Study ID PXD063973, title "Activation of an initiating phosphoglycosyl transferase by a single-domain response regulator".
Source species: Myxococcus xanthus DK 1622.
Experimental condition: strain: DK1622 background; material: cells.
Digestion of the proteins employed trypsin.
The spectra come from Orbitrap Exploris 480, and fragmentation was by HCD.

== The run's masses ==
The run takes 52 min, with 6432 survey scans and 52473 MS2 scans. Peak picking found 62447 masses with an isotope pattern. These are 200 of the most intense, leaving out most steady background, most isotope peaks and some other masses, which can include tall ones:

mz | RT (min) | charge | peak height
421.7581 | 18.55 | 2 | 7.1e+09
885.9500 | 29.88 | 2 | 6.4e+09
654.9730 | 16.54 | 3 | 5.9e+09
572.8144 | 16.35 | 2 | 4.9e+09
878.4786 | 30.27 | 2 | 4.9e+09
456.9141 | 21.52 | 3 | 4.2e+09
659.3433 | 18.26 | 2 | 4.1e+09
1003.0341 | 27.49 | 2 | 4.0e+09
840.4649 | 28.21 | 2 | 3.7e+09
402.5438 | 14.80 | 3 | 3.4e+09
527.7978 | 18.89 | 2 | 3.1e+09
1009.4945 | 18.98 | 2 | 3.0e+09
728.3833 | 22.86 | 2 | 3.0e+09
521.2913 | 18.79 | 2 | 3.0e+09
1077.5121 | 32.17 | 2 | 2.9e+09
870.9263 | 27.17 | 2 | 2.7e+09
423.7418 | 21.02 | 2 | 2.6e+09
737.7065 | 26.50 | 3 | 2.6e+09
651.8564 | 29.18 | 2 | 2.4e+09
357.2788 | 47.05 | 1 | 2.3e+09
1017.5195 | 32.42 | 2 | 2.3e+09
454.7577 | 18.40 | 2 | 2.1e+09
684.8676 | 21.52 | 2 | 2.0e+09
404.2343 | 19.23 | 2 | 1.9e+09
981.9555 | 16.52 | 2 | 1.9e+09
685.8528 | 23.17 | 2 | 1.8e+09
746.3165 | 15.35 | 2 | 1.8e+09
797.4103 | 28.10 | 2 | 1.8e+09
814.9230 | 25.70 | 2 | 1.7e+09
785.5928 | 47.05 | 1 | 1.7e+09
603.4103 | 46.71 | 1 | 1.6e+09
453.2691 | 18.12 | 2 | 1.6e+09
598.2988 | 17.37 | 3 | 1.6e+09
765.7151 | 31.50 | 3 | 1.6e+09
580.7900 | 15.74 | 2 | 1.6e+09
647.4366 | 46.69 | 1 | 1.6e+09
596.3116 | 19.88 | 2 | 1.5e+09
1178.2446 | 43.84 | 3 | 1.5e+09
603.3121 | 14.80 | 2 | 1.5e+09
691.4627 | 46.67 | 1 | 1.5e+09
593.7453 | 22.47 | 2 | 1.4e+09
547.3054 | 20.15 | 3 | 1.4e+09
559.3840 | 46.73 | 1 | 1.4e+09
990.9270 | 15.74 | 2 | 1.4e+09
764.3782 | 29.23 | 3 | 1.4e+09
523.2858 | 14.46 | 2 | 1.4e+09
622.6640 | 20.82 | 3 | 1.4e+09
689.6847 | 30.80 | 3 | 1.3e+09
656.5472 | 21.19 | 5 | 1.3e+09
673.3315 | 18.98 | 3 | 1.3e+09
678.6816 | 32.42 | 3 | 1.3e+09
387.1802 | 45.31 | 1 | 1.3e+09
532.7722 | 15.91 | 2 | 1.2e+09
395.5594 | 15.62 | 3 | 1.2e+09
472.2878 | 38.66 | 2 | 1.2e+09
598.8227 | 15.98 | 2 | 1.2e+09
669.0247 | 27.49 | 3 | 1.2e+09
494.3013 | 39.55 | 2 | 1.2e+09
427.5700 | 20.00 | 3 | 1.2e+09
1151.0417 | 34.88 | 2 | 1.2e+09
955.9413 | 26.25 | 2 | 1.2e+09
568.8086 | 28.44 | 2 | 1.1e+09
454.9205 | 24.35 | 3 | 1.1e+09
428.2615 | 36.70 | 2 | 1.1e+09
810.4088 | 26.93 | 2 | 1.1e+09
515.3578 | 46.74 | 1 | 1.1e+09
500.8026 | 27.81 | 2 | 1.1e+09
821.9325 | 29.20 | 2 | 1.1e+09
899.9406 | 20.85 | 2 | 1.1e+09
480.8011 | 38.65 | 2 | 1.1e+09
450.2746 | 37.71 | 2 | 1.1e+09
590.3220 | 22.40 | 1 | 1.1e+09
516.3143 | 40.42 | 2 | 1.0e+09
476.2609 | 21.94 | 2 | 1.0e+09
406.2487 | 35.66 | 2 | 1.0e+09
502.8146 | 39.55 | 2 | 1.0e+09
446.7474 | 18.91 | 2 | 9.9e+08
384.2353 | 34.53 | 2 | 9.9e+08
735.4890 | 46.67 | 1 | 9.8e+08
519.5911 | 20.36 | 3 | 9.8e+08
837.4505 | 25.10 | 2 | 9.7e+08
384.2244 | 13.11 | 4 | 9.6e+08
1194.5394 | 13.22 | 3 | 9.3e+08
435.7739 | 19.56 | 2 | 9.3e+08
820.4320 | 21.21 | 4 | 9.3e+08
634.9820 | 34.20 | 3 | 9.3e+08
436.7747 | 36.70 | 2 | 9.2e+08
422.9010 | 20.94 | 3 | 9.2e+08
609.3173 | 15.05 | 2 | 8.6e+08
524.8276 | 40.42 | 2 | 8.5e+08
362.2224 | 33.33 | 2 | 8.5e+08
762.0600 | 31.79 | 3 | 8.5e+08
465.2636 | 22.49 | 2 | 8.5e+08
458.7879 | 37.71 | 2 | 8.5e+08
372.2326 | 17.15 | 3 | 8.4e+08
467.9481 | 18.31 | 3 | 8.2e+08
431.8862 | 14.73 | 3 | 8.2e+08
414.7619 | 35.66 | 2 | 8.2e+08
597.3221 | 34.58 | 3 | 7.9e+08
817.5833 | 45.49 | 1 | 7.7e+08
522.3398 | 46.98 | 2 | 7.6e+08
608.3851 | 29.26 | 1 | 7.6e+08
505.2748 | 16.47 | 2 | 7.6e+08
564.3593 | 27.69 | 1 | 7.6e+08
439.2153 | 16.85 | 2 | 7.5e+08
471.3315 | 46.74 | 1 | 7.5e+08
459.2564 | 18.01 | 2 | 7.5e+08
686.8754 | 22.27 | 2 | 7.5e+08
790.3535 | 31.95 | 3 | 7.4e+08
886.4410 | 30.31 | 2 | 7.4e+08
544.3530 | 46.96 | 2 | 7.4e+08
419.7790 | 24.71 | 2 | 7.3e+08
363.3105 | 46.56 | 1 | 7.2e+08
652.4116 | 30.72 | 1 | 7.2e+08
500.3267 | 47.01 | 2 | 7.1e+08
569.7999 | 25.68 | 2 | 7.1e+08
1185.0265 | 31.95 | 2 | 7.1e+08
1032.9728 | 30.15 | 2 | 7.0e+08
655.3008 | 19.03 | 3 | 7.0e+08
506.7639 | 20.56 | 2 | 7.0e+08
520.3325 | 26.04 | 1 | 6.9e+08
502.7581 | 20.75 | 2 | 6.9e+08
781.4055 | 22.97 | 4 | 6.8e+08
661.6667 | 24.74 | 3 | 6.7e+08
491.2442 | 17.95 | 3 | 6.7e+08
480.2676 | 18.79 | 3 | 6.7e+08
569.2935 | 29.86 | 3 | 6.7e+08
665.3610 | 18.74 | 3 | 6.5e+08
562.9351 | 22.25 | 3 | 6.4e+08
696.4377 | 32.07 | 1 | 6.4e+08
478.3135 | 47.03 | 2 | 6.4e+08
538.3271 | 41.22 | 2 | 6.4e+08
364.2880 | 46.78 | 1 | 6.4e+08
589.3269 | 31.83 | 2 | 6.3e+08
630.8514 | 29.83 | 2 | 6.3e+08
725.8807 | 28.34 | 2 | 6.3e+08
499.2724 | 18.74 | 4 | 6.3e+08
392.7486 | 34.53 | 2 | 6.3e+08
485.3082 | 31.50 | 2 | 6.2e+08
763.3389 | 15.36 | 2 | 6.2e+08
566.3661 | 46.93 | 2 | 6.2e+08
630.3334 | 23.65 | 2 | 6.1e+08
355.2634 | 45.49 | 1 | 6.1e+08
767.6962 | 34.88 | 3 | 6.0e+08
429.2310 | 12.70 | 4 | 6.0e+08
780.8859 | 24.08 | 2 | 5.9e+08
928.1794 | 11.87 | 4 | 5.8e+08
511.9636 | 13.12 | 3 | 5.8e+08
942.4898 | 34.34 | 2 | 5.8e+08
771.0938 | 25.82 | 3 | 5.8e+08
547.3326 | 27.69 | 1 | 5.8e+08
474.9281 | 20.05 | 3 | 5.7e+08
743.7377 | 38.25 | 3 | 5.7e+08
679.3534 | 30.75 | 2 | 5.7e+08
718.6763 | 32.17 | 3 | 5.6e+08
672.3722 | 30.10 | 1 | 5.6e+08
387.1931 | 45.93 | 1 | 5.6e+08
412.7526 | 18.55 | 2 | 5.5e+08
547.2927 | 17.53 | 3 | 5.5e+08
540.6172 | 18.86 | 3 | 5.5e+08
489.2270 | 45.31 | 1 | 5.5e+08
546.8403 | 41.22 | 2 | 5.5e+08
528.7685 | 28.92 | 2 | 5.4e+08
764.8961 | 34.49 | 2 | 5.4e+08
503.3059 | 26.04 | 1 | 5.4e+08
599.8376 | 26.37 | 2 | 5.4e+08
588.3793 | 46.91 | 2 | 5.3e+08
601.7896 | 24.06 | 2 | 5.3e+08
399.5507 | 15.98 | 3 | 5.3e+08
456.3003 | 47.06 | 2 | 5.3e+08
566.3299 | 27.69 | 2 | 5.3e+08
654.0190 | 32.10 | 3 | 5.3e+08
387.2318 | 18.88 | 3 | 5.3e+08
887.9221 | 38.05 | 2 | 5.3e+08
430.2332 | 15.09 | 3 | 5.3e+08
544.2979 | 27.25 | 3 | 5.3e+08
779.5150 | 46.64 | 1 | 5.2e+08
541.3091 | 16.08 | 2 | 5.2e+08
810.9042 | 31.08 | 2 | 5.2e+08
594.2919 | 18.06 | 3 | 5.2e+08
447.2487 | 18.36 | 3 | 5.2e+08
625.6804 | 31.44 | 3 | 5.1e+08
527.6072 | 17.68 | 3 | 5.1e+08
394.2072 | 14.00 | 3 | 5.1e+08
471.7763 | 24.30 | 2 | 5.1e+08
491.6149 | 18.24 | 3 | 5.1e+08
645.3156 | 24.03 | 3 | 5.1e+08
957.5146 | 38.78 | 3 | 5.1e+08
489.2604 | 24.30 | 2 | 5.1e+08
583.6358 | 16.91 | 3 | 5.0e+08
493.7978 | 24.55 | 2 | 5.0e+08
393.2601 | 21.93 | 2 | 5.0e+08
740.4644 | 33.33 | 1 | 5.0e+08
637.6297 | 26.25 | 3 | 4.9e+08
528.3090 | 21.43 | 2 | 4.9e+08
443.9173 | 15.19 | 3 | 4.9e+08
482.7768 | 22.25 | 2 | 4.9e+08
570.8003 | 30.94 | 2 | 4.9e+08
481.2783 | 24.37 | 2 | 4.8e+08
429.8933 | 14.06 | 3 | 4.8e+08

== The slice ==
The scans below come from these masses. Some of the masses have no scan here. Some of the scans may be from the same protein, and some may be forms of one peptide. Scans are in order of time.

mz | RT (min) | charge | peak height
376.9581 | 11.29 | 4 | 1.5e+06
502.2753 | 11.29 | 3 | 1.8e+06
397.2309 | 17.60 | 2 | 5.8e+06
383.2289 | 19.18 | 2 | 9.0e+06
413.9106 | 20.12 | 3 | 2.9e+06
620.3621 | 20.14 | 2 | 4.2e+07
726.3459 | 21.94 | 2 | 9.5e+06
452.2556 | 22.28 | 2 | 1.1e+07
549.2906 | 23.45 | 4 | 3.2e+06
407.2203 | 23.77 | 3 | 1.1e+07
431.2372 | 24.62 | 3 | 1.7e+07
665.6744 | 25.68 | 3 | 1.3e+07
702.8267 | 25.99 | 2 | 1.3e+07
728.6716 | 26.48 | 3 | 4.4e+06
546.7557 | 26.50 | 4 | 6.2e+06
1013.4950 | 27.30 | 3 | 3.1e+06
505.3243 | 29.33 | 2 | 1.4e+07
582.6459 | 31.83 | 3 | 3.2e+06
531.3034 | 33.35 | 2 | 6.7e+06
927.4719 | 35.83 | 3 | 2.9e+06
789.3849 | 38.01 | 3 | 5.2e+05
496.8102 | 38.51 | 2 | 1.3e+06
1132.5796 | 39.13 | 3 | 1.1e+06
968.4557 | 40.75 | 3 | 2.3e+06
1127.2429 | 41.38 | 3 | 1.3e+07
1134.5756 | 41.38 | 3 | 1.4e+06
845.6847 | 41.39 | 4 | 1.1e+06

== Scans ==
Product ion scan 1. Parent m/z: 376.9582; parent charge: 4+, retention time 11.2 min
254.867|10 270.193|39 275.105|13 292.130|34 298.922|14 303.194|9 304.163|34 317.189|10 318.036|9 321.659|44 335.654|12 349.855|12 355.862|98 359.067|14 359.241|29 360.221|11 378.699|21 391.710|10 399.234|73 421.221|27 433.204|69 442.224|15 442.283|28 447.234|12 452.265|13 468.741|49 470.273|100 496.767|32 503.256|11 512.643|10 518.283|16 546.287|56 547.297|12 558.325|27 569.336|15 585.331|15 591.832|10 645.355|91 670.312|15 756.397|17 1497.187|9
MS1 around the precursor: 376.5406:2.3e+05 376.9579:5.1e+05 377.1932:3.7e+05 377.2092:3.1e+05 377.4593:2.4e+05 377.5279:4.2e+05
Candidate: RIEAVYQSPDKAK
Match probability: 99%
Source protein: Peptidyl-dipeptidase Dcp (dcp, Q1DA16)
Fragment annotation: 558.325 = y5 | 645.355 = y6 | 468.741 = y8++ | 518.283 = y9++ | 270.193 = b2 | 399.234 = b3 | 470.273 = b4 | 569.336 = b5 | 756.397 = y7-NH3 | 378.699 = y7-NH3++ | 452.265 = b4-H2O | 292.130 = internal YQ

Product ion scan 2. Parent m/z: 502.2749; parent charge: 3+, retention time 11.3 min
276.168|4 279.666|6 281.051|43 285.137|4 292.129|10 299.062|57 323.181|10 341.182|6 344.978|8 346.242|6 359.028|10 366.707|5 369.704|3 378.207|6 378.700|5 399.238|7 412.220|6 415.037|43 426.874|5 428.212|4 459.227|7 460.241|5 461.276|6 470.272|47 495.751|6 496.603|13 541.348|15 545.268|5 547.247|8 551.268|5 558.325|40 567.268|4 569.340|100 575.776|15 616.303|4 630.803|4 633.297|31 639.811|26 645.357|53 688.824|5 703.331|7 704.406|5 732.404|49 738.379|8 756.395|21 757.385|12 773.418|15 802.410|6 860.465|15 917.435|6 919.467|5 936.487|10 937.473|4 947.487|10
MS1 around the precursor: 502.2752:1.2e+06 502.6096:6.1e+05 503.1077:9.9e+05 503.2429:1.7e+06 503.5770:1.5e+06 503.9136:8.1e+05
Same neutral mass as scan 1, in a different charge state and at about the same time. The peaks in common include that scan's b3, b4, b5, y5 and y6.
Candidate: RIEAVYQSPDKAK
Match probability: 99%
Source protein: Peptidyl-dipeptidase Dcp (dcp, Q1DA16)
Fragment annotation: 346.242 = y3 | 461.276 = y4 | 558.325 = y5 | 279.666 = y5++ | 645.357 = y6 | 323.181 = y6++ | 773.418 = y7 | 936.487 = y8 | 399.238 = b3 | 470.272 = b4 | 569.340 = b5 | 732.404 = b6 | 366.707 = b6++ | 860.465 = b7 | 947.487 = b8 | 756.395 = y7-NH3 | 378.207 = y7-H2O++ | 378.700 = y7-NH3++ | 919.467 = y8-NH3 | 276.168 = b5-H2O++ | 541.348 = a5 | 704.406 = a6 | 496.603 = prec-NH3+++ | 292.129 = internal YQ | 341.182 = internal PDK | 412.220 = internal PDKA | 428.212 = internal SPDK
Probable co-eluting peptide: LEPGGHDVSAPEGSR, 3+, precursor 503.24. Ions: 545.268 = y5 | 616.303 = y6 | 802.410 = y8 | 917.435 = y9

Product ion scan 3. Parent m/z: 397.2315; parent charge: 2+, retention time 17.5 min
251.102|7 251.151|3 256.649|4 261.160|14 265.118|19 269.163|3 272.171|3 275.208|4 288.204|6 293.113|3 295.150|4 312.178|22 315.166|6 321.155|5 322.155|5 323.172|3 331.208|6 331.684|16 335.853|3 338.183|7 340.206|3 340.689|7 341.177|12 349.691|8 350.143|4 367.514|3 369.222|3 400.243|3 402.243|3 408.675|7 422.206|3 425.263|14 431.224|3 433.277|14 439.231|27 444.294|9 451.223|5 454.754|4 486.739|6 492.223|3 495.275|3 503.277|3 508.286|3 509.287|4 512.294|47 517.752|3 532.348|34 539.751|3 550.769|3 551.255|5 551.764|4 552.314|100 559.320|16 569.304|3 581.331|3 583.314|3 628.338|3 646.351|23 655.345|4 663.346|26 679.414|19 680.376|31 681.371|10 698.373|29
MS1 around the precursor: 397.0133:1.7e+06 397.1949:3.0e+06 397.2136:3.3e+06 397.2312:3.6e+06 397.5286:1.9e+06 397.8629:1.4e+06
Candidate: LPDVPPR
Match probability: 90%
Source protein: Pyridine nucleotide-disulphide oxidoreductase (MXAN_3962, Q1D5D1)
Fragment annotation: 272.171 = y2 | 369.222 = y3 | 583.314 = y5 | 680.376 = y6 | 340.689 = y6++ | 663.346 = y6-NH3 | 331.684 = y6-H2O++

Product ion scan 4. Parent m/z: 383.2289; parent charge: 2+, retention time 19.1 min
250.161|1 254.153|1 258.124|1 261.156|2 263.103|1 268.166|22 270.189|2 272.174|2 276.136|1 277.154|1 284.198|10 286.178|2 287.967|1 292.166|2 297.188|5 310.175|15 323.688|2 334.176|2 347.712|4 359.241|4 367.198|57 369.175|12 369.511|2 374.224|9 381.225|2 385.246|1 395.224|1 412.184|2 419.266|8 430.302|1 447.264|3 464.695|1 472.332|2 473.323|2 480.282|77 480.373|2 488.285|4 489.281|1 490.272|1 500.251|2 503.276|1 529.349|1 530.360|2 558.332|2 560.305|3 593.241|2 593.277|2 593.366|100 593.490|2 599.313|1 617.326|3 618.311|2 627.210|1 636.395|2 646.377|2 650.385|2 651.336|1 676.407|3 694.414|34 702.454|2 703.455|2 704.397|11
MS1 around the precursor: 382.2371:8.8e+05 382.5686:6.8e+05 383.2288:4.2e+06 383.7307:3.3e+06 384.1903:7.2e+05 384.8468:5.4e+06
Candidate: ATLLGYK
Match probability: 98%
Source protein: Peptidyl-dipeptidase Dcp (dcp, Q1DA16)
Fragment annotation: 310.175 = y2 | 367.198 = y3 | 480.282 = y4 | 593.366 = y5 | 297.188 = y5++ | 694.414 = y6 | 347.712 = y6++ | 286.178 = b3 | 292.166 = y2-H2O | 676.407 = y6-H2O | 268.166 = b3-H2O | 374.224 = prec-H2O++ | 284.198 = internal LLG | 334.176 = internal LGY | 385.246 = internal TLLG | 447.264 = internal LLGY

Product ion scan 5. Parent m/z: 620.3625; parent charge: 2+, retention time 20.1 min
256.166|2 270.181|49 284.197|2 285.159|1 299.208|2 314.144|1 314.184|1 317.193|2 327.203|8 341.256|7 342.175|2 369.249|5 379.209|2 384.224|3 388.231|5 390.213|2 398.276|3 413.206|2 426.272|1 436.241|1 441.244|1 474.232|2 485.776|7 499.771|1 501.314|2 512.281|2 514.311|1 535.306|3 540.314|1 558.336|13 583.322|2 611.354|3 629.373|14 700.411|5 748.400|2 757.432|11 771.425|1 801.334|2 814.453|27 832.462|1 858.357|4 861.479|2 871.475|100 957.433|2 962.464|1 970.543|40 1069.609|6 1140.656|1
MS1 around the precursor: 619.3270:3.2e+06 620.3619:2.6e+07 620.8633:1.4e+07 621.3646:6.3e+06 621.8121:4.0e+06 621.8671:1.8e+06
Candidate: VAVVGGGAAGLAAAR
Match probability: 99%
Source protein: Pyridine nucleotide-disulphide oxidoreductase (MXAN_3962, Q1D5D1)
Fragment annotation: 317.193 = y3 | 388.231 = y4 | 501.314 = y5 | 558.336 = y6 | 629.373 = y7 | 700.411 = y8 | 757.432 = y9 | 814.453 = y10 | 871.475 = y11 | 436.241 = y11++ | 970.543 = y12 | 485.776 = y12++ | 1069.609 = y13 | 535.306 = y13++ | 1140.656 = y14 | 270.181 = b3 | 369.249 = b4 | 426.272 = b5 | 540.314 = b7 | 611.354 = b8 | 341.256 = a4 | 398.276 = a5 | 256.166 = internal VVG | 327.203 = internal AVVG

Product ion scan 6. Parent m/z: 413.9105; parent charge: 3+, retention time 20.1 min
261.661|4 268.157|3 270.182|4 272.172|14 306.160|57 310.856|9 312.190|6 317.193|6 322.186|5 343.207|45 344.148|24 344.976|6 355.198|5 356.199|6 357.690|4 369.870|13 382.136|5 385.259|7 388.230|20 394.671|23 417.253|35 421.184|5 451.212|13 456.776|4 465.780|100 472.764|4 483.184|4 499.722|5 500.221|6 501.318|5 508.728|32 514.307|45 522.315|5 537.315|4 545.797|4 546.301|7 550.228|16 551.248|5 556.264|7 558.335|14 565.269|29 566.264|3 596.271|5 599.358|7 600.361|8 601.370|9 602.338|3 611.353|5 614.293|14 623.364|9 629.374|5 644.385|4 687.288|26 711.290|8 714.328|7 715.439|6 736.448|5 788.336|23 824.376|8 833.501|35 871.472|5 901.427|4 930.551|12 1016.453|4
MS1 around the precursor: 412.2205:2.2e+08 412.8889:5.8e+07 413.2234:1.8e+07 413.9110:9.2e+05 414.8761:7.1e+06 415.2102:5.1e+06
The same neutral mass as scan 5, in a different charge state and at about the same time. Shared peaks include that scan's b3, b8, y3, y4, y5, y6, y7 and y11.
Candidate: VAVVGGGAAGLAAAR
Match probability: 90%
Source protein: Pyridine nucleotide-disulphide oxidoreductase (MXAN_3962, Q1D5D1)
Fragment annotation: 317.193 = y3 | 388.230 = y4 | 501.318 = y5 | 558.335 = y6 | 629.374 = y7 | 871.472 = y11 | 270.182 = b3 | 611.353 = b8
Probable co-eluting peptide: ILDLTHEDMR, 3+, precursor 414.88. Ions: 306.160 = y2 | 421.184 = y3 | 550.228 = y4 | 687.288 = y5 | 788.336 = y6 | 1016.453 = y8

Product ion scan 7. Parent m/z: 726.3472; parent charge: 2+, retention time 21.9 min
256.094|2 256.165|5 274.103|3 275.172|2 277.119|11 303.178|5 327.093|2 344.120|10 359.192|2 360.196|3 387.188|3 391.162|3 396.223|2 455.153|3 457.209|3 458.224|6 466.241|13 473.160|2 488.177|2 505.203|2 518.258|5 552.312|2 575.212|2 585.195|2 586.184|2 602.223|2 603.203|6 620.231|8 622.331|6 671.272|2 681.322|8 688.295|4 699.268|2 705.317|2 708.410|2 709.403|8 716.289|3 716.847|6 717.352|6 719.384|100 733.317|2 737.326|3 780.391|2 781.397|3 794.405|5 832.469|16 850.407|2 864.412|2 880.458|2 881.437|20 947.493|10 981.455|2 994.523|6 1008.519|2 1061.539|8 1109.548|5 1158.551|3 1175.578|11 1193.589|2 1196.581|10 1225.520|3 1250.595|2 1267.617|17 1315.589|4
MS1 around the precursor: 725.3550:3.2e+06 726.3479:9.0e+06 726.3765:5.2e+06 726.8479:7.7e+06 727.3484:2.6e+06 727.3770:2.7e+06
Candidate: FENNDLPGVYAGR
Match probability: 99%
Source protein: Pyridine nucleotide-disulphide oxidoreductase (MXAN_3962, Q1D5D1)
Fragment annotation: 303.178 = y3 | 466.241 = y4 | 622.331 = y6 | 719.384 = y7 | 360.196 = y7++ | 832.469 = y8 | 947.493 = y9 | 1061.539 = y10 | 1175.578 = y11 | 277.119 = b2 | 391.162 = b3 | 505.203 = b4 | 620.231 = b5 | 733.317 = b6 | 1158.551 = y11-NH3 | 488.177 = b4-NH3 | 602.223 = b5-H2O | 603.203 = b5-NH3 | 716.289 = b6-NH3 | 705.317 = a6 | 717.352 = prec-H2O++ | 344.120 = internal NND | 473.160 = internal ENND

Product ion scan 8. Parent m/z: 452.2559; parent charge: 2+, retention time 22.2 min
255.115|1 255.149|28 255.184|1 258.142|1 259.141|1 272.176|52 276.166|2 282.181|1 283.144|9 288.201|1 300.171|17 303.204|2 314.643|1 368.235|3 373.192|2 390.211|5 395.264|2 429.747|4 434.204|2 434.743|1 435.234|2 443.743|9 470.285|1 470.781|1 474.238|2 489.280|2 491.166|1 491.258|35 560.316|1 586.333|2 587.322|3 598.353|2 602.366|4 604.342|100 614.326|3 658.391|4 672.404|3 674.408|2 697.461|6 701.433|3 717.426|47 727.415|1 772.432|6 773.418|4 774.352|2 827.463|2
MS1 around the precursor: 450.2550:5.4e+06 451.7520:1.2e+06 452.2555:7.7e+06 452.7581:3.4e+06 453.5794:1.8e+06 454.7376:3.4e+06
Candidate: WLITNTR
Match probability: 50%
Lower-ranked matches: WIITNTR, 50%
Source protein: Peptidyl-dipeptidase Dcp (dcp, Q1DA16)
Fragment annotation (first sequence): 276.166 = y2 | 390.211 = y3 | 491.258 = y4 | 604.342 = y5 | 717.426 = y6 | 300.171 = b2 | 259.141 = y2-NH3 | 586.333 = y5-H2O | 272.176 = a2 | 443.743 = prec-NH3++

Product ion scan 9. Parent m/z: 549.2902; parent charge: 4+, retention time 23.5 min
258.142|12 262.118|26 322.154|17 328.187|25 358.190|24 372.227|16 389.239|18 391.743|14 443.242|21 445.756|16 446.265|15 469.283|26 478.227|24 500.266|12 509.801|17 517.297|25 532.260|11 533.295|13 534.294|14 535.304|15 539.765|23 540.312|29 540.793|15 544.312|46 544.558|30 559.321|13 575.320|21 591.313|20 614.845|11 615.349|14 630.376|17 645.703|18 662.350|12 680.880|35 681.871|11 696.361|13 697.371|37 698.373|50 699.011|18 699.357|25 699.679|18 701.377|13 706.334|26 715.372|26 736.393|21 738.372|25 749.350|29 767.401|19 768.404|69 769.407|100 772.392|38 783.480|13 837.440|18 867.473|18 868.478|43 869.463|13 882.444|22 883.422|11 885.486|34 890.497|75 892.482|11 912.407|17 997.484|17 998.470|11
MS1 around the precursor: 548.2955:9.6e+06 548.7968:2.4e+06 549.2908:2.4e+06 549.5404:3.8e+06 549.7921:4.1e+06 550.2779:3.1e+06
Candidate: AKYDLDQNEVKPYLQLEK
Match probability: 99%
Source protein: Peptidyl-dipeptidase Dcp (dcp, Q1DA16)
Fragment annotation: 389.239 = y3 | 517.297 = y4 | 630.376 = y5 | 890.497 = y7 | 445.756 = y7++ | 509.801 = y8++ | 680.880 = y11++ | 478.227 = b4 | 591.313 = b5 | 706.334 = b6 | 258.142 = y2-H2O | 500.266 = y4-NH3 | 614.845 = y10-H2O++ | 615.349 = y10-NH3++ | 736.393 = y12-NH3++

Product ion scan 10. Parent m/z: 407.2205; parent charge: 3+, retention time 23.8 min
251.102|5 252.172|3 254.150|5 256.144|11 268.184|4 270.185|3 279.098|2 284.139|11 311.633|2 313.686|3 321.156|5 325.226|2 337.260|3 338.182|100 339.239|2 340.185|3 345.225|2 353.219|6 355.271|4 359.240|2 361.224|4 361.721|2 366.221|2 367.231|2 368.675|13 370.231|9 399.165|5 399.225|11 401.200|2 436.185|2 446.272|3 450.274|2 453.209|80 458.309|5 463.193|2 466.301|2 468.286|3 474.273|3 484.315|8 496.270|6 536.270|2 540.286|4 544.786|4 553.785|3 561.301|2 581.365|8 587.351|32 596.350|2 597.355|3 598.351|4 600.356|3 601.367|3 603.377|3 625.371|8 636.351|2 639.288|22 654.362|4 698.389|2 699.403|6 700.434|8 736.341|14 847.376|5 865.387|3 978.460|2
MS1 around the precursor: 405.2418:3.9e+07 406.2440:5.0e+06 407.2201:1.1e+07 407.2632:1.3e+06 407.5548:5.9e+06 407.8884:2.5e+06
Candidate: LKIEPWDYR
Match probability: 99%
Source protein: Peptidyl-dipeptidase Dcp (dcp, Q1DA16)
Fragment annotation: 338.182 = y2 | 453.209 = y3 | 639.288 = y4 | 736.341 = y5 | 368.675 = y5++ | 865.387 = y6 | 978.460 = y7 | 553.785 = y8++ | 355.271 = b3 | 484.315 = b4 | 581.365 = b5 | 321.156 = y2-NH3 | 436.185 = y3-NH3 | 311.633 = y4-NH3++ | 847.376 = y6-H2O | 337.260 = b3-H2O | 466.301 = b4-H2O | 251.102 = internal DY-CO | 256.144 = internal PW-CO | 279.098 = internal DY | 284.139 = internal PW | 340.185 = internal IEP | 399.165 = internal PWD

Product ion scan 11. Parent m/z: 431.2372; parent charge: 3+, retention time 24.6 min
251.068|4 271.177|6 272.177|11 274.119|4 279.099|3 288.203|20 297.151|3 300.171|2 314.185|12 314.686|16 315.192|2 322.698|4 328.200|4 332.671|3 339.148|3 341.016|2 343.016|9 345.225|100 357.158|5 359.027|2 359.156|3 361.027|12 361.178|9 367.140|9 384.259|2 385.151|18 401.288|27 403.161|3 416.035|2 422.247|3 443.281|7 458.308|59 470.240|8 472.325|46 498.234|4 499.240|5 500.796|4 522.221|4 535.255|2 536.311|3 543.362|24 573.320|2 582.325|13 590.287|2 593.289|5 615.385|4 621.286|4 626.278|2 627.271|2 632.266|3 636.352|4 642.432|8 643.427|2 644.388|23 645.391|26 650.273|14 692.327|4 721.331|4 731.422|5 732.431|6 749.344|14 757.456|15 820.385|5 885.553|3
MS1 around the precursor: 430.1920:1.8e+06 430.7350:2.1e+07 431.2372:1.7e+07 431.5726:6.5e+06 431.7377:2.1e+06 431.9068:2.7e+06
Candidate: GAYDKDVAALLR
Match probability: 99%
Source protein: Peptidyl-dipeptidase Dcp (dcp, Q1DA16)
Fragment annotation: 288.203 = y2 | 401.288 = y3 | 472.325 = y4 | 543.362 = y5 | 642.432 = y6 | 757.456 = y7 | 885.553 = y8 | 443.281 = y8++ | 500.796 = y9++ | 582.325 = y10++ | 535.255 = b5 | 650.273 = b6 | 749.344 = b7 | 820.385 = b8 | 271.177 = y2-NH3 | 384.259 = y3-NH3 | 573.320 = y10-H2O++ | 274.119 = b3-H2O | 632.266 = b6-H2O | 359.156 = internal DKD | 522.221 = internal YDKD

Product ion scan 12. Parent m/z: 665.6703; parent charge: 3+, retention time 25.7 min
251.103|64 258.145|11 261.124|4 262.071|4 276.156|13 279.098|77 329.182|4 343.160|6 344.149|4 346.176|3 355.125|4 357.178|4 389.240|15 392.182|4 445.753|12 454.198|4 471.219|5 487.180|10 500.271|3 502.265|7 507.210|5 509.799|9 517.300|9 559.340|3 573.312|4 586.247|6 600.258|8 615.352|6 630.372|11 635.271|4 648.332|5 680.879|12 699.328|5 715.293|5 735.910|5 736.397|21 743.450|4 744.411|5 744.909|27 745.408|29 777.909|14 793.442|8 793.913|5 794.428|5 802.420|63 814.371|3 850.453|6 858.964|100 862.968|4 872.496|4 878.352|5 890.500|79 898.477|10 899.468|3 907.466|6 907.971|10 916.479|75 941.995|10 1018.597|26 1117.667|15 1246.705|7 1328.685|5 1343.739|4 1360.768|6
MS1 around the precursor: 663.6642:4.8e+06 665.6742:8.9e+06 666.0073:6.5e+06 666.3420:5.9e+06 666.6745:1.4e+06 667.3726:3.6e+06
Compared with scan 9, the neutral mass is about 199.14 Da lighter. The peaks in common include that scan's y3, y4, y7, y7++, y8++ and y11++.
Candidate: YDLDQNEVKPYLQLEK
Match probability: 90%
Source protein: Peptidyl-dipeptidase Dcp (dcp, Q1DA16)
Fragment annotation: 276.156 = y2 | 389.240 = y3 | 517.300 = y4 | 793.442 = y6 | 890.500 = y7 | 445.753 = y7++ | 1018.597 = y8 | 509.799 = y8++ | 1117.667 = y9 | 559.340 = y9++ | 1246.705 = y10 | 680.879 = y11++ | 744.909 = y12++ | 802.420 = y13++ | 858.964 = y14++ | 916.479 = y15++ | 279.098 = b2 | 392.182 = b3 | 507.210 = b4 | 635.271 = b5 | 878.352 = b7 | 258.145 = y2-H2O | 500.271 = y4-NH3 | 872.496 = y7-H2O | 735.910 = y12-H2O++ | 736.397 = y12-NH3++ | 793.913 = y13-NH3++ | 850.453 = y14-NH3++ | 907.466 = y15-H2O++ | 907.971 = y15-NH3++ | 251.103 = a2 | 261.124 = internal PY | 343.160 = internal NEV | 344.149 = internal DLD | 357.178 = internal LDQ | 471.219 = internal LDQN | 487.180 = internal DQNE | 502.265 = internal PYLQ | 615.352 = internal PYLQL | 745.408 = y12++ 13C

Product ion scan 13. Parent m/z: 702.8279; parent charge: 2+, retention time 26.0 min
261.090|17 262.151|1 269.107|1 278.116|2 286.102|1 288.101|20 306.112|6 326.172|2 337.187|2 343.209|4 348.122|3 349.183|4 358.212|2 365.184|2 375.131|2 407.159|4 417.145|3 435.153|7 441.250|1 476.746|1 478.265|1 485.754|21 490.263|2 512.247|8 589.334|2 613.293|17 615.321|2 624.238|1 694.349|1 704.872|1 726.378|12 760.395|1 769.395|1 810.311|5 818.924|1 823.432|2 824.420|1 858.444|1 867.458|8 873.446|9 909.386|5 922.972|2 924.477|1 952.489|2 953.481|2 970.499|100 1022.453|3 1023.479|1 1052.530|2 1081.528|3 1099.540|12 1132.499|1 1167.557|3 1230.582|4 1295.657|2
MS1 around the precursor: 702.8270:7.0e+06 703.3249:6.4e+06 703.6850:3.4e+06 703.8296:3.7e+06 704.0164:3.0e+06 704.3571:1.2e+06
Candidate: SSMEPFLTYSSR
Match probability: 99%
Source protein: Peptidyl-dipeptidase Dcp (dcp, Q1DA16)
Fragment annotation: 262.151 = y2 | 349.183 = y3 | 512.247 = y4 | 613.293 = y5 | 726.378 = y6 | 873.446 = y7 | 970.499 = y8 | 485.754 = y8++ | 1099.540 = y9 | 1230.582 = y10 | 306.112 = b3 | 435.153 = b4 | 952.489 = y8-H2O | 953.481 = y8-NH3 | 476.746 = y8-H2O++ | 1081.528 = y9-H2O | 288.101 = b3-H2O | 417.145 = b4-H2O | 278.116 = a3 | 407.159 = a4 | 261.090 = internal ME | 348.122 = internal SME | 358.212 = internal PFL

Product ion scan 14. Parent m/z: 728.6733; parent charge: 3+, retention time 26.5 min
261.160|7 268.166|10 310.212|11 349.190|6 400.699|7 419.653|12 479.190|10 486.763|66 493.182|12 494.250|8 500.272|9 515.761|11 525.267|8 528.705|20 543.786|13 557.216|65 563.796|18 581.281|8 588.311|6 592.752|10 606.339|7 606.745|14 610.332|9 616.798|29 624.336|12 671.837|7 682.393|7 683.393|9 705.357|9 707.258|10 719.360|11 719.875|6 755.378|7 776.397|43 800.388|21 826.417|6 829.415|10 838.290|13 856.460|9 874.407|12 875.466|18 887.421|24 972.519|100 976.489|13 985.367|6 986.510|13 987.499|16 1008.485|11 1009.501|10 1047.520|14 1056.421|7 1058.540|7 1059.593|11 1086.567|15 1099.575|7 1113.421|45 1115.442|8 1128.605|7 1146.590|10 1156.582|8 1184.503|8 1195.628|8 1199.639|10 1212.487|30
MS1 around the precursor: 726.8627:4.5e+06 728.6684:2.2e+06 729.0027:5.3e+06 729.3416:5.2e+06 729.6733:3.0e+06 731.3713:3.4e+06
Candidate: GMDHHEMFAGVPVAEQVMAK
Match probability: 99%
Source protein: Pyridine nucleotide-disulphide oxidoreductase (MXAN_3962, Q1D5D1)
Fragment annotation: 349.190 = y3 | 705.357 = y6 | 776.397 = y7 | 875.466 = y8 | 972.519 = y9 | 486.763 = y9++ | 1128.605 = y11 | 1199.639 = y12 | 707.258 = b6 | 838.290 = b7 | 419.653 = b7++ | 985.367 = b8 | 493.182 = b8++ | 1056.421 = b9 | 528.705 = b9++ | 1113.421 = b10 | 557.216 = b10++ | 1212.487 = b11 | 606.745 = b11++ | 1184.503 = a11 | 268.166 = internal PVA | 525.267 = internal PVAEQ | 624.336 = internal PVAEQV

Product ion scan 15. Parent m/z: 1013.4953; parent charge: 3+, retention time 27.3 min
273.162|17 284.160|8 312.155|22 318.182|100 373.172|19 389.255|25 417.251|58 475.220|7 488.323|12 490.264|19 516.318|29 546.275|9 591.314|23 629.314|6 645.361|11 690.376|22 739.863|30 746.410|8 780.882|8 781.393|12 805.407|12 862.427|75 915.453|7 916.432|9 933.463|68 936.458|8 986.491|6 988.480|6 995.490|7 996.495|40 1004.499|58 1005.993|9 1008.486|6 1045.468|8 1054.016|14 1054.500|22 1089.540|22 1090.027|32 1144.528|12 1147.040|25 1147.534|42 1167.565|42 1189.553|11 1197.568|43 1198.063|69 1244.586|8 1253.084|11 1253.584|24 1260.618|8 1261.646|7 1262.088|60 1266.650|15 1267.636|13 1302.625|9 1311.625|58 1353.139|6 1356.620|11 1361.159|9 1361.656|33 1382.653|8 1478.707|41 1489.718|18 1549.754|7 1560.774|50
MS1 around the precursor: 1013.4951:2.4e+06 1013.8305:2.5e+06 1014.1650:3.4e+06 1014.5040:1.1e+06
Candidate: GLFVVETDADGRTQAPDVYAAGDVTGGGTAK
Match probability: 99%
Source protein: Pyridine nucleotide-disulphide oxidoreductase (MXAN_3962, Q1D5D1)
Fragment annotation: 490.264 = y6 | 591.314 = y7 | 690.376 = y8 | 805.407 = y9 | 862.427 = y10 | 933.463 = y11 | 1004.499 = y12 | 1167.565 = y13 | 1266.650 = y14 | 1478.707 = y16 | 739.863 = y16++ | 1549.754 = y17 | 996.495 = y21++ | 1054.016 = y22++ | 1089.540 = y23++ | 1147.040 = y24++ | 1197.568 = y25++ | 1262.088 = y26++ | 1311.625 = y27++ | 1361.159 = y28++ | 318.182 = b3 | 417.251 = b4 | 516.318 = b5 | 645.361 = b6 | 746.410 = b7 | 1260.618 = b12 | 1361.656 = b13 | 1489.718 = b14 | 1560.774 = b15 | 780.882 = b15++ | 936.458 = b18++ | 915.453 = y11-H2O | 916.432 = y11-NH3 | 986.491 = y12-H2O | 1253.084 = y26-H2O++ | 1253.584 = y26-NH3++ | 1302.625 = y27-H2O++ | 389.255 = a4 | 488.323 = a5 | 312.155 = internal PDV | 373.172 = internal GDVT | 475.220 = internal PDVY | 1147.534 = y24++ 13C | 1198.063 = y25++ 13C

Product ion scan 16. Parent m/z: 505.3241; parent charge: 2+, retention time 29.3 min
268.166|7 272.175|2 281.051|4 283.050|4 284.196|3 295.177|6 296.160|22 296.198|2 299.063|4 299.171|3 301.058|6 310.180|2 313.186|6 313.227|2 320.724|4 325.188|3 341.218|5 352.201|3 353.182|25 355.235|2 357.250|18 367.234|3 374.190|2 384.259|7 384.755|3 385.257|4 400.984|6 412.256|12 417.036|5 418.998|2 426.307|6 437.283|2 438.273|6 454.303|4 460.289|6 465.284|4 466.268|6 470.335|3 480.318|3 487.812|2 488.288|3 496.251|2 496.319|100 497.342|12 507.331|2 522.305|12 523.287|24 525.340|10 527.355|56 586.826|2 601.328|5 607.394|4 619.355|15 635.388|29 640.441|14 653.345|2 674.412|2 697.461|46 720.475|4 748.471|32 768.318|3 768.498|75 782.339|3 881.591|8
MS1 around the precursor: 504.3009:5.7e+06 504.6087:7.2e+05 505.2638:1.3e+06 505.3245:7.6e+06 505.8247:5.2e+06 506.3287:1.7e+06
Candidate: QLAGLGLLPK
Match probability: 99%
Source protein: Pyridine nucleotide-disulphide oxidoreductase (MXAN_3962, Q1D5D1)
Fragment annotation: 357.250 = y3 | 470.335 = y4 | 527.355 = y5 | 640.441 = y6 | 320.724 = y6++ | 697.461 = y7 | 768.498 = y8 | 384.755 = y8++ | 881.591 = y9 | 313.186 = b3 | 295.177 = b3-H2O | 296.160 = b3-NH3 | 352.201 = b4-H2O | 353.182 = b4-NH3 | 465.284 = b5-H2O | 466.268 = b5-NH3 | 522.305 = b6-H2O | 523.287 = b6-NH3 | 635.388 = b7-H2O | 748.471 = b8-H2O | 496.319 = prec-H2O++ | 284.196 = internal LGL | 299.171 = internal AGLG | 341.218 = internal GLGL | 355.235 = internal LAGL

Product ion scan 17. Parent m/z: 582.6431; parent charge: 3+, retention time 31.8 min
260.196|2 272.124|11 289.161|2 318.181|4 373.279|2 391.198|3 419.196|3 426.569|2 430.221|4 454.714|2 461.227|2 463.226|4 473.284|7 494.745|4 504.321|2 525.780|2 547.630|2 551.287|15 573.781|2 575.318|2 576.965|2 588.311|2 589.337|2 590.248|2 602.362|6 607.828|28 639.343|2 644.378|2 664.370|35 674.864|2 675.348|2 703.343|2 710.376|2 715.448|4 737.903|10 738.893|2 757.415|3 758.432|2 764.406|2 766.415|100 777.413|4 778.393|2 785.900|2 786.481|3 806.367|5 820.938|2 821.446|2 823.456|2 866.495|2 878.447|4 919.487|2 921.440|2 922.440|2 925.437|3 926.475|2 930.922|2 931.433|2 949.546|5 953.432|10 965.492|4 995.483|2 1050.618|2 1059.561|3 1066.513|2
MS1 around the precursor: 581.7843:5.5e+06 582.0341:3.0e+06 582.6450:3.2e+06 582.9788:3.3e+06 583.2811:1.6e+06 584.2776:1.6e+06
Candidate: DVGFLLIERDDALGGR
Match probability: 99%
Source protein: Pyridine nucleotide-disulphide oxidoreductase (MXAN_3962, Q1D5D1)
Fragment annotation: 289.161 = y3 | 473.284 = y5 | 588.311 = y6 | 703.343 = y7 | 430.221 = y8++ | 494.745 = y9++ | 551.287 = y10++ | 607.828 = y11++ | 664.370 = y12++ | 737.903 = y13++ | 766.415 = y14++ | 272.124 = b3 | 419.196 = b4 | 757.415 = y14-H2O++ | 391.198 = a4 | 576.965 = prec-NH3+++ | 318.181 = internal GFL
Probable co-eluting peptide: TLYALGLSIGR, 2+, precursor 582.34. Ions: 602.362 = y6 | 715.448 = y7 | 786.481 = y8 | 949.546 = y9

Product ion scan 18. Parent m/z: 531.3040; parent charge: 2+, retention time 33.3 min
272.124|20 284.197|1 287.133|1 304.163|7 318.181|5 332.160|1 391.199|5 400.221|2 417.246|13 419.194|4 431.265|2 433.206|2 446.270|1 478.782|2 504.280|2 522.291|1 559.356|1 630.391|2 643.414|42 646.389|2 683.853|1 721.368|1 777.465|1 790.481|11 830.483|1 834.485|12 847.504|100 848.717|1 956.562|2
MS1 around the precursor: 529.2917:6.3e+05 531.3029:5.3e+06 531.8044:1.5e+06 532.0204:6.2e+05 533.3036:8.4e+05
Candidate: DVGFLLIER
Match probability: 99%
Source protein: Pyridine nucleotide-disulphide oxidoreductase (MXAN_3962, Q1D5D1)
Fragment annotation: 304.163 = y2 | 417.246 = y3 | 643.414 = y5 | 790.481 = y6 | 847.504 = y7 | 272.124 = b3 | 419.194 = b4 | 287.133 = y2-NH3 | 400.221 = y3-NH3 | 830.483 = y7-NH3 | 391.199 = a4 | 318.181 = internal GFL
Probable co-eluting peptide: LIGFALGTLR, 2+, precursor 530.83. Ions: 284.197 = b3 | 431.265 = b4 | 446.270 = y4 | 559.356 = y5 | 630.391 = y6 | 777.465 = y7 | 834.485 = y8

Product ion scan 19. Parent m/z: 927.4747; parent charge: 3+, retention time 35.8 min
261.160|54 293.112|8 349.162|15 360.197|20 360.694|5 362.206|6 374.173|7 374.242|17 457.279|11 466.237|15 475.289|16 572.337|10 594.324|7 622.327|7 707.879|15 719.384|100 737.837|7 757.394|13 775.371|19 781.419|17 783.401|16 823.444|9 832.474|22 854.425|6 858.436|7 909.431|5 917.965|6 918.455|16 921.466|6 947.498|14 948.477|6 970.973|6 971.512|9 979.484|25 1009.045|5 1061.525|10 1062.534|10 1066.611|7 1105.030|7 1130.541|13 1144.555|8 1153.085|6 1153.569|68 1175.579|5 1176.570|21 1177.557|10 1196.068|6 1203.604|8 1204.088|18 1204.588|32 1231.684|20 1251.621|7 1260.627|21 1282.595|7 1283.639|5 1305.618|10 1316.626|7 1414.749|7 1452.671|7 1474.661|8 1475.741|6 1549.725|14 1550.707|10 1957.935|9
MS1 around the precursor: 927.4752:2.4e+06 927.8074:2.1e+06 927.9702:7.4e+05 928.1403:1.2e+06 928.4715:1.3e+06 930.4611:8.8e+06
Against scan 7, this peptide measures about 1328.72 Da heavier. Recurring here: scan 7's y4, y6, y7, y7++, y8 and y9.
Candidate: FLLTPGGHPPTLPFENN(deam)DLPGVYAGR
Match probability: 55%
Lower-ranked matches: FLLTPGGHPPTLPFEN(deam)NDLPGVYAGR, 40%
Source protein: Pyridine nucleotide-disulphide oxidoreductase (MXAN_3962, Q1D5D1)
Fragment annotation (first sequence): 466.237 = y4 | 622.327 = y6 | 719.384 = y7 | 360.197 = y7++ | 832.474 = y8 | 947.498 = y9 | 1062.534 = y10 | 1176.570 = y11 | 1305.618 = y12 | 1452.671 = y13 | 1549.725 = y14 | 775.371 = y14++ | 1957.935 = y18 | 979.484 = y18++ | 1105.030 = y21++ | 1153.569 = y22++ | 1204.088 = y23++ | 1260.627 = y24++ | 261.160 = b2 | 374.242 = b3 | 475.289 = b4 | 572.337 = b5 | 823.444 = b8 | 1231.684 = b12 | 970.973 = y18-NH3++ | 1144.555 = y22-H2O++ | 1251.621 = y24-H2O++ | 457.279 = b4-H2O | 921.466 = prec-H2O+++ | 349.162 = internal PGGH | 374.173 = internal PFE | 1204.588 = y23++ 13C

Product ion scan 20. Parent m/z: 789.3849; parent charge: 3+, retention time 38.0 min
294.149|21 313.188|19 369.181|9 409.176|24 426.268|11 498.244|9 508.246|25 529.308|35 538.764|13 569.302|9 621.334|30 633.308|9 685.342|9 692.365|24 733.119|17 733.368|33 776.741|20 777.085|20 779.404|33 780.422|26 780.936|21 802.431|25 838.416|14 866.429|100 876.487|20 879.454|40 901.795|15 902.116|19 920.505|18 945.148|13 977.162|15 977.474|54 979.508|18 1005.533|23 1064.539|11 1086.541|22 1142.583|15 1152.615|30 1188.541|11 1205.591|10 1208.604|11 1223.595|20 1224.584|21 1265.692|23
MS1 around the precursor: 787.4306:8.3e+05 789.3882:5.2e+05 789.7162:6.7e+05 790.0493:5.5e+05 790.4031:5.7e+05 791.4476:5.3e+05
Candidate: AATFNQGFGTVEYLSSALVDM(ox)K via the M+1 peak
Match probability: 99%
Source protein: Peptidyl-dipeptidase Dcp (dcp, Q1DA16)
Fragment annotation: 294.149 = y2 | 409.176 = y3 | 508.246 = y4 | 621.334 = y5 | 692.365 = y6 | 779.404 = y7 | 866.429 = y8 | 979.508 = y9 | 1142.583 = y10 | 838.416 = y15++ | 633.308 = b6 | 802.431 = y8-CH4SO

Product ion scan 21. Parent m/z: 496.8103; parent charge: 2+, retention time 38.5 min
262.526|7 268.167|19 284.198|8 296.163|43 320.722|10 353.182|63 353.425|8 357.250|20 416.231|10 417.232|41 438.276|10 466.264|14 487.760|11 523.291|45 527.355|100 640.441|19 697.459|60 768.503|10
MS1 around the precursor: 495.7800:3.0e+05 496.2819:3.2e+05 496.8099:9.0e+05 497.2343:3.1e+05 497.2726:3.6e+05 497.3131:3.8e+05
Compared with scan 16, the neutral mass is about 17.03 Da lighter. The peaks in common include scan 16's y3, y5, y6, y6++, y7 and y8. Moved by the same mass: scan 16's b3 to 296.163.
Candidate: (pyro)-QLAGLGLLPK
Match probability: 99%
Source protein: Pyridine nucleotide-disulphide oxidoreductase (MXAN_3962, Q1D5D1)
Fragment annotation: 357.250 = y3 | 527.355 = y5 | 640.441 = y6 | 320.722 = y6++ | 697.459 = y7 | 768.503 = y8 | 296.163 = b3 | 353.182 = b4 | 466.264 = b5 | 523.291 = b6 | 268.167 = a3 | 284.198 = internal LGL

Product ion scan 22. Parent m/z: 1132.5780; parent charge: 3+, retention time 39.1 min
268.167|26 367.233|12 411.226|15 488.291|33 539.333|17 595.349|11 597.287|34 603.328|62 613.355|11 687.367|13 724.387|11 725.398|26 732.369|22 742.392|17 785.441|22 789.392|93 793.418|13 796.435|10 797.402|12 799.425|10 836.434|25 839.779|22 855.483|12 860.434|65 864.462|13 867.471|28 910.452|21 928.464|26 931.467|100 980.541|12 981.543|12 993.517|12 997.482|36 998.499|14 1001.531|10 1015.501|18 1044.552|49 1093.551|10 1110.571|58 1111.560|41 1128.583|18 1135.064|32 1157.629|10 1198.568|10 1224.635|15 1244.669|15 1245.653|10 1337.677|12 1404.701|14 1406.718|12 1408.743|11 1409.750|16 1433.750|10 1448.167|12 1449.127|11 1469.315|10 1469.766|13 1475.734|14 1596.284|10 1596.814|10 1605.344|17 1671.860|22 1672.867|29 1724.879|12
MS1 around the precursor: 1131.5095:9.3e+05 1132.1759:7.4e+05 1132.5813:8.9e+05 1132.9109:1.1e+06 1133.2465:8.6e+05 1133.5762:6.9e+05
Candidate: AITVDLEGESLPAIEGEPVAC(cam)SLIAAGEPM(ox)LAR
Match probability: 99%
Source protein: Pyridine nucleotide-disulphide oxidoreductase (MXAN_3962, Q1D5D1)
Fragment annotation: 603.328 = y5 | 732.369 = y6 | 789.392 = y7 | 860.434 = y8 | 931.467 = y9 | 1044.552 = y10 | 1157.629 = y11 | 1244.669 = y12 | 1404.701 = y13 | 1475.734 = y14 | 1671.860 = y16 | 836.434 = y16++ | 613.355 = b6 | 742.392 = b7 | 799.425 = b8 | 928.464 = b9 | 1015.501 = b10 | 1128.583 = b11 | 1409.750 = b14 | 1724.879 = b17 | 539.333 = y5-CH4SO | 725.398 = y7-CH4SO | 796.435 = y8-CH4SO | 867.471 = y9-CH4SO | 268.167 = b3-H2O | 367.233 = b4-H2O | 595.349 = b6-H2O | 724.387 = b7-H2O | 910.452 = b9-H2O | 997.482 = b10-H2O | 1110.571 = b11-H2O | 411.226 = internal PAIE | 597.287 = internal PAIEGE | 1672.867 = y16 13C

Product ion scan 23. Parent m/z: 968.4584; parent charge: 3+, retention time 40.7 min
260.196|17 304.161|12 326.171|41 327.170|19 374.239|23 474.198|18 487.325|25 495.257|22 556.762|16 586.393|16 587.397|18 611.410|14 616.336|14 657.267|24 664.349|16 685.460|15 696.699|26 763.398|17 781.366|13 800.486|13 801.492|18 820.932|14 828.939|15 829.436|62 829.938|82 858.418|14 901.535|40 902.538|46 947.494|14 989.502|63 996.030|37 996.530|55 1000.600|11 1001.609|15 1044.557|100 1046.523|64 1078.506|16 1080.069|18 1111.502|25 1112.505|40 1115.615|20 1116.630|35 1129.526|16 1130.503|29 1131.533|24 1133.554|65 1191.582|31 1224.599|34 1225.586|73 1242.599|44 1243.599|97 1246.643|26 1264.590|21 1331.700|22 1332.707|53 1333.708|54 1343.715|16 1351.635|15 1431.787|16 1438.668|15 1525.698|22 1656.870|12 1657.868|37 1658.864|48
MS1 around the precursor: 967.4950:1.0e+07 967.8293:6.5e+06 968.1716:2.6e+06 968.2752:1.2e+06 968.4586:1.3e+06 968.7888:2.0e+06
Candidate: TQGEVETLYGIWSSSMSGPEFQALER via the M+1 peak
Match probability: 99%
Source protein: Peptidyl-dipeptidase Dcp (dcp, Q1DA16)
Fragment annotation: 304.161 = y2 | 616.336 = y5 | 763.398 = y6 | 989.502 = y8 | 495.257 = y8++ | 1046.523 = y9 | 1133.554 = y10 | 1264.590 = y11 | 1351.635 = y12 | 1438.668 = y13 | 1525.698 = y14 | 858.418 = b8 | 1078.506 = b10 | 1191.582 = b11

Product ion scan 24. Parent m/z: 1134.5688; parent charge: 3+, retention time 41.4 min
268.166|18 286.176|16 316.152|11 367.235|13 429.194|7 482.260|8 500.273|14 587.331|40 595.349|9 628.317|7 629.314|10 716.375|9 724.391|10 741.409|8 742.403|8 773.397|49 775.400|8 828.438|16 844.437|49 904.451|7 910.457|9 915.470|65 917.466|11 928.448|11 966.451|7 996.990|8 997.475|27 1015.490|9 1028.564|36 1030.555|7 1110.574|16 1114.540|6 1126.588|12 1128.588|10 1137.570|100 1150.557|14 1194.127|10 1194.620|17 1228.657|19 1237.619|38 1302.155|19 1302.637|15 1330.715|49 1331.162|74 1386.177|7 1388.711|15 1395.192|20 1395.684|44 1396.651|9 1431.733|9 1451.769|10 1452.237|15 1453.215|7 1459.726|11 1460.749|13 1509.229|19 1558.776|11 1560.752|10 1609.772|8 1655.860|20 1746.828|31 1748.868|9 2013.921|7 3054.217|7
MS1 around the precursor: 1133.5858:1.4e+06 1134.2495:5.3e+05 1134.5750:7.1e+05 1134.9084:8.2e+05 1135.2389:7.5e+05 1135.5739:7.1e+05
Relative to scan 22, the neutral mass is about 5.97 Da heavier. The peaks in common include that scan's b7, b9, b10 and b11.
Candidate: AITVDLEGESLPAIEGEPVAC(cam)SLIAAGEPMLAR with a sodium ion in place of a proton (+21.982 Da) (unlocalised)
Match probability: 90%
Source protein: Pyridine nucleotide-disulphide oxidoreductase (MXAN_3962, Q1D5D1)
Fragment annotation: 587.331 = y5 | 716.375 = y6 | 773.397 = y7 | 844.437 = y8 | 915.470 = y9 | 1028.564 = y10 | 1228.657 = y12 | 1388.711 = y13 | 1459.726 = y14 | 1655.860 = y16 | 828.438 = y16++ | 996.990 = y19++ | 1137.570 = y22++ | 1194.127 = y23++ | 1237.619 = y24++ | 1302.155 = y25++ | 1395.192 = y27++ | 1509.229 = y29++ | 1558.776 = y30++ | 286.176 = b3 | 500.273 = b5 | 742.403 = b7 | 928.448 = b9 | 1015.490 = b10 | 1128.588 = b11 | 1560.752 = b15 | 1746.828 = b17 | 1386.177 = y27-H2O++ | 268.166 = b3-H2O | 367.235 = b4-H2O | 482.260 = b5-H2O | 595.349 = b6-H2O | 724.391 = b7-H2O | 910.457 = b9-H2O | 997.475 = b10-H2O | 1110.574 = b11-H2O | 316.152 = internal TVD | 1194.620 = y23++ 13C | 1395.684 = y27++ 13C

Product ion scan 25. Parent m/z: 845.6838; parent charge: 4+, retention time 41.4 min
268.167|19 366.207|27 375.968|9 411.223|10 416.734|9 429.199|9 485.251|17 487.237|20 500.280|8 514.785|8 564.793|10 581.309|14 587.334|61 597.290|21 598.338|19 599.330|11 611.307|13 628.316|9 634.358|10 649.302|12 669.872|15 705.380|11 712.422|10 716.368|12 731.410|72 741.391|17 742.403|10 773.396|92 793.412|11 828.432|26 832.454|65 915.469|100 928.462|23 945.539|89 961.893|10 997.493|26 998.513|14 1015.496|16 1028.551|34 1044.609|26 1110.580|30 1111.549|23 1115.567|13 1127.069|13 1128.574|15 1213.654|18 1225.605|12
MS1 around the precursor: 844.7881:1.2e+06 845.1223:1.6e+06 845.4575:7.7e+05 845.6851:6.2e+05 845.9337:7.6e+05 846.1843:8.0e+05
Relative to scan 22, the neutral mass is about 16.01 Da lighter. The peaks in common include that scan's b7, b9, b10 and b11. Moved by the same mass: scan 22's y5 to 587.334, y6 to 716.368, y7 to 773.396, y9 to 915.469, y10 to 1028.551.
Candidate: AITVDLEGESLPAIEGEPVAC(cam)SLIAAGEPMLAR
Match probability: 90%
Source protein: Pyridine nucleotide-disulphide oxidoreductase (MXAN_3962, Q1D5D1)
Fragment annotation: 587.334 = y5 | 716.368 = y6 | 773.396 = y7 | 915.469 = y9 | 1028.551 = y10 | 514.785 = y10++ | 828.432 = y16++ | 500.280 = b5 | 742.403 = b7 | 928.462 = b9 | 1015.496 = b10 | 1128.574 = b11 | 268.167 = b3-H2O | 997.493 = b10-H2O | 1110.580 = b11-H2O | 411.223 = internal PAIE | 429.199 = internal LEGE | 597.290 = internal PAIEGE | 628.316 = internal PVAC(cam)SL
Probable co-eluting peptide: LAWNIIETAFSNQVITPGVTTTR, 3+, precursor 844.79. Ions: 485.251 = b4 | 598.338 = b5 | 832.454 = y8 | 945.539 = y9 | 1044.609 = y10

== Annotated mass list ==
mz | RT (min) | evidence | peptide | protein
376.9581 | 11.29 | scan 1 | RIEAVYQSPDKAK | dcp
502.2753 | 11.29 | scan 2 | RIEAVYQSPDKAK | dcp
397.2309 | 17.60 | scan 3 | LPDVPPR | Pyridine nucleotide-disulphide oxidoreductase (Q1D5D1)
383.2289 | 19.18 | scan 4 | ATLLGYK | dcp
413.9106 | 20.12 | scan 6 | VAVVGGGAAGLAAAR | Pyridine nucleotide-disulphide oxidoreductase (Q1D5D1)
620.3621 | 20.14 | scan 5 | VAVVGGGAAGLAAAR | Pyridine nucleotide-disulphide oxidoreductase (Q1D5D1)
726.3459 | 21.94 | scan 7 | FENNDLPGVYAGR | Pyridine nucleotide-disulphide oxidoreductase (Q1D5D1)
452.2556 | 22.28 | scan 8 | WLITNTR (I or L uncertain) | dcp
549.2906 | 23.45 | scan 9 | AKYDLDQNEVKPYLQLEK | dcp
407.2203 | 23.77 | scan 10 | LKIEPWDYR | dcp
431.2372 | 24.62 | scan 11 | GAYDKDVAALLR | dcp
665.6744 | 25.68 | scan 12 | YDLDQNEVKPYLQLEK | dcp
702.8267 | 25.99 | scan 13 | SSMEPFLTYSSR | dcp
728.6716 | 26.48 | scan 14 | GMDHHEMFAGVPVAEQVMAK | Pyridine nucleotide-disulphide oxidoreductase (Q1D5D1)
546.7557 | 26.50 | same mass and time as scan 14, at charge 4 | GMDHHEMFAGVPVAEQVMAK | Pyridine nucleotide-disulphide oxidoreductase (Q1D5D1)
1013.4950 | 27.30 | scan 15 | GLFVVETDADGRTQAPDVYAAGDVTGGGTAK | Pyridine nucleotide-disulphide oxidoreductase (Q1D5D1)
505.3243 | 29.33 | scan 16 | QLAGLGLLPK | Pyridine nucleotide-disulphide oxidoreductase (Q1D5D1)
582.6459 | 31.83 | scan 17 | DVGFLLIERDDALGGR | Pyridine nucleotide-disulphide oxidoreductase (Q1D5D1)
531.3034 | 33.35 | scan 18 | DVGFLLIER | Pyridine nucleotide-disulphide oxidoreductase (Q1D5D1)
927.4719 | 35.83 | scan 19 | FLLTPGGHPPTLPFENN(deam)DLPGVYAGR (site uncertain) | Pyridine nucleotide-disulphide oxidoreductase (Q1D5D1)
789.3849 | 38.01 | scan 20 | AATFNQGFGTVEYLSSALVDM(ox)K via the M+1 peak | dcp
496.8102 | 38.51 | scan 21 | (pyro)-QLAGLGLLPK | Pyridine nucleotide-disulphide oxidoreductase (Q1D5D1)
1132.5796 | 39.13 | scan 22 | AITVDLEGESLPAIEGEPVAC(cam)SLIAAGEPM(ox)LAR | Pyridine nucleotide-disulphide oxidoreductase (Q1D5D1)
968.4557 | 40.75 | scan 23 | TQGEVETLYGIWSSSMSGPEFQALER via the M+1 peak | dcp
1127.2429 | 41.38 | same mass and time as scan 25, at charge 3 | AITVDLEGESLPAIEGEPVAC(cam)SLIAAGEPMLAR | Pyridine nucleotide-disulphide oxidoreductase (Q1D5D1)
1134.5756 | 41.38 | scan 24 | AITVDLEGESLPAIEGEPVAC(cam)SLIAAGEPMLAR, carrying a sodium ion in place of a proton (+21.982 Da) at an undetermined site | Pyridine nucleotide-disulphide oxidoreductase (Q1D5D1)
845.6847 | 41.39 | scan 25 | AITVDLEGESLPAIEGEPVAC(cam)SLIAAGEPMLAR | Pyridine nucleotide-disulphide oxidoreductase (Q1D5D1)

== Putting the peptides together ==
- Scans 1, 2, 4, 8, 9, 10, 11, 12, 13, 20 and 23: 10 peptides of Peptidyl-dipeptidase Dcp (dcp, Q1DA16). These scans cover residues 112-137, 159-171, 261-279, 317-323, 374-382, 391-408, 584-605 and 677-688 of its 737 residues.
- Scans 3, 5, 6, 7, 14, 15, 16, 17, 18, 19, 21, 22, 24 and 25: 10 peptides of Pyridine nucleotide-disulphide oxidoreductase (MXAN_3962, Q1D5D1). These scans cover residues 22-28, 31-63, 130-149, 153-162, 178-192, 198-213, 275-300 and 418-448 of its 466 residues.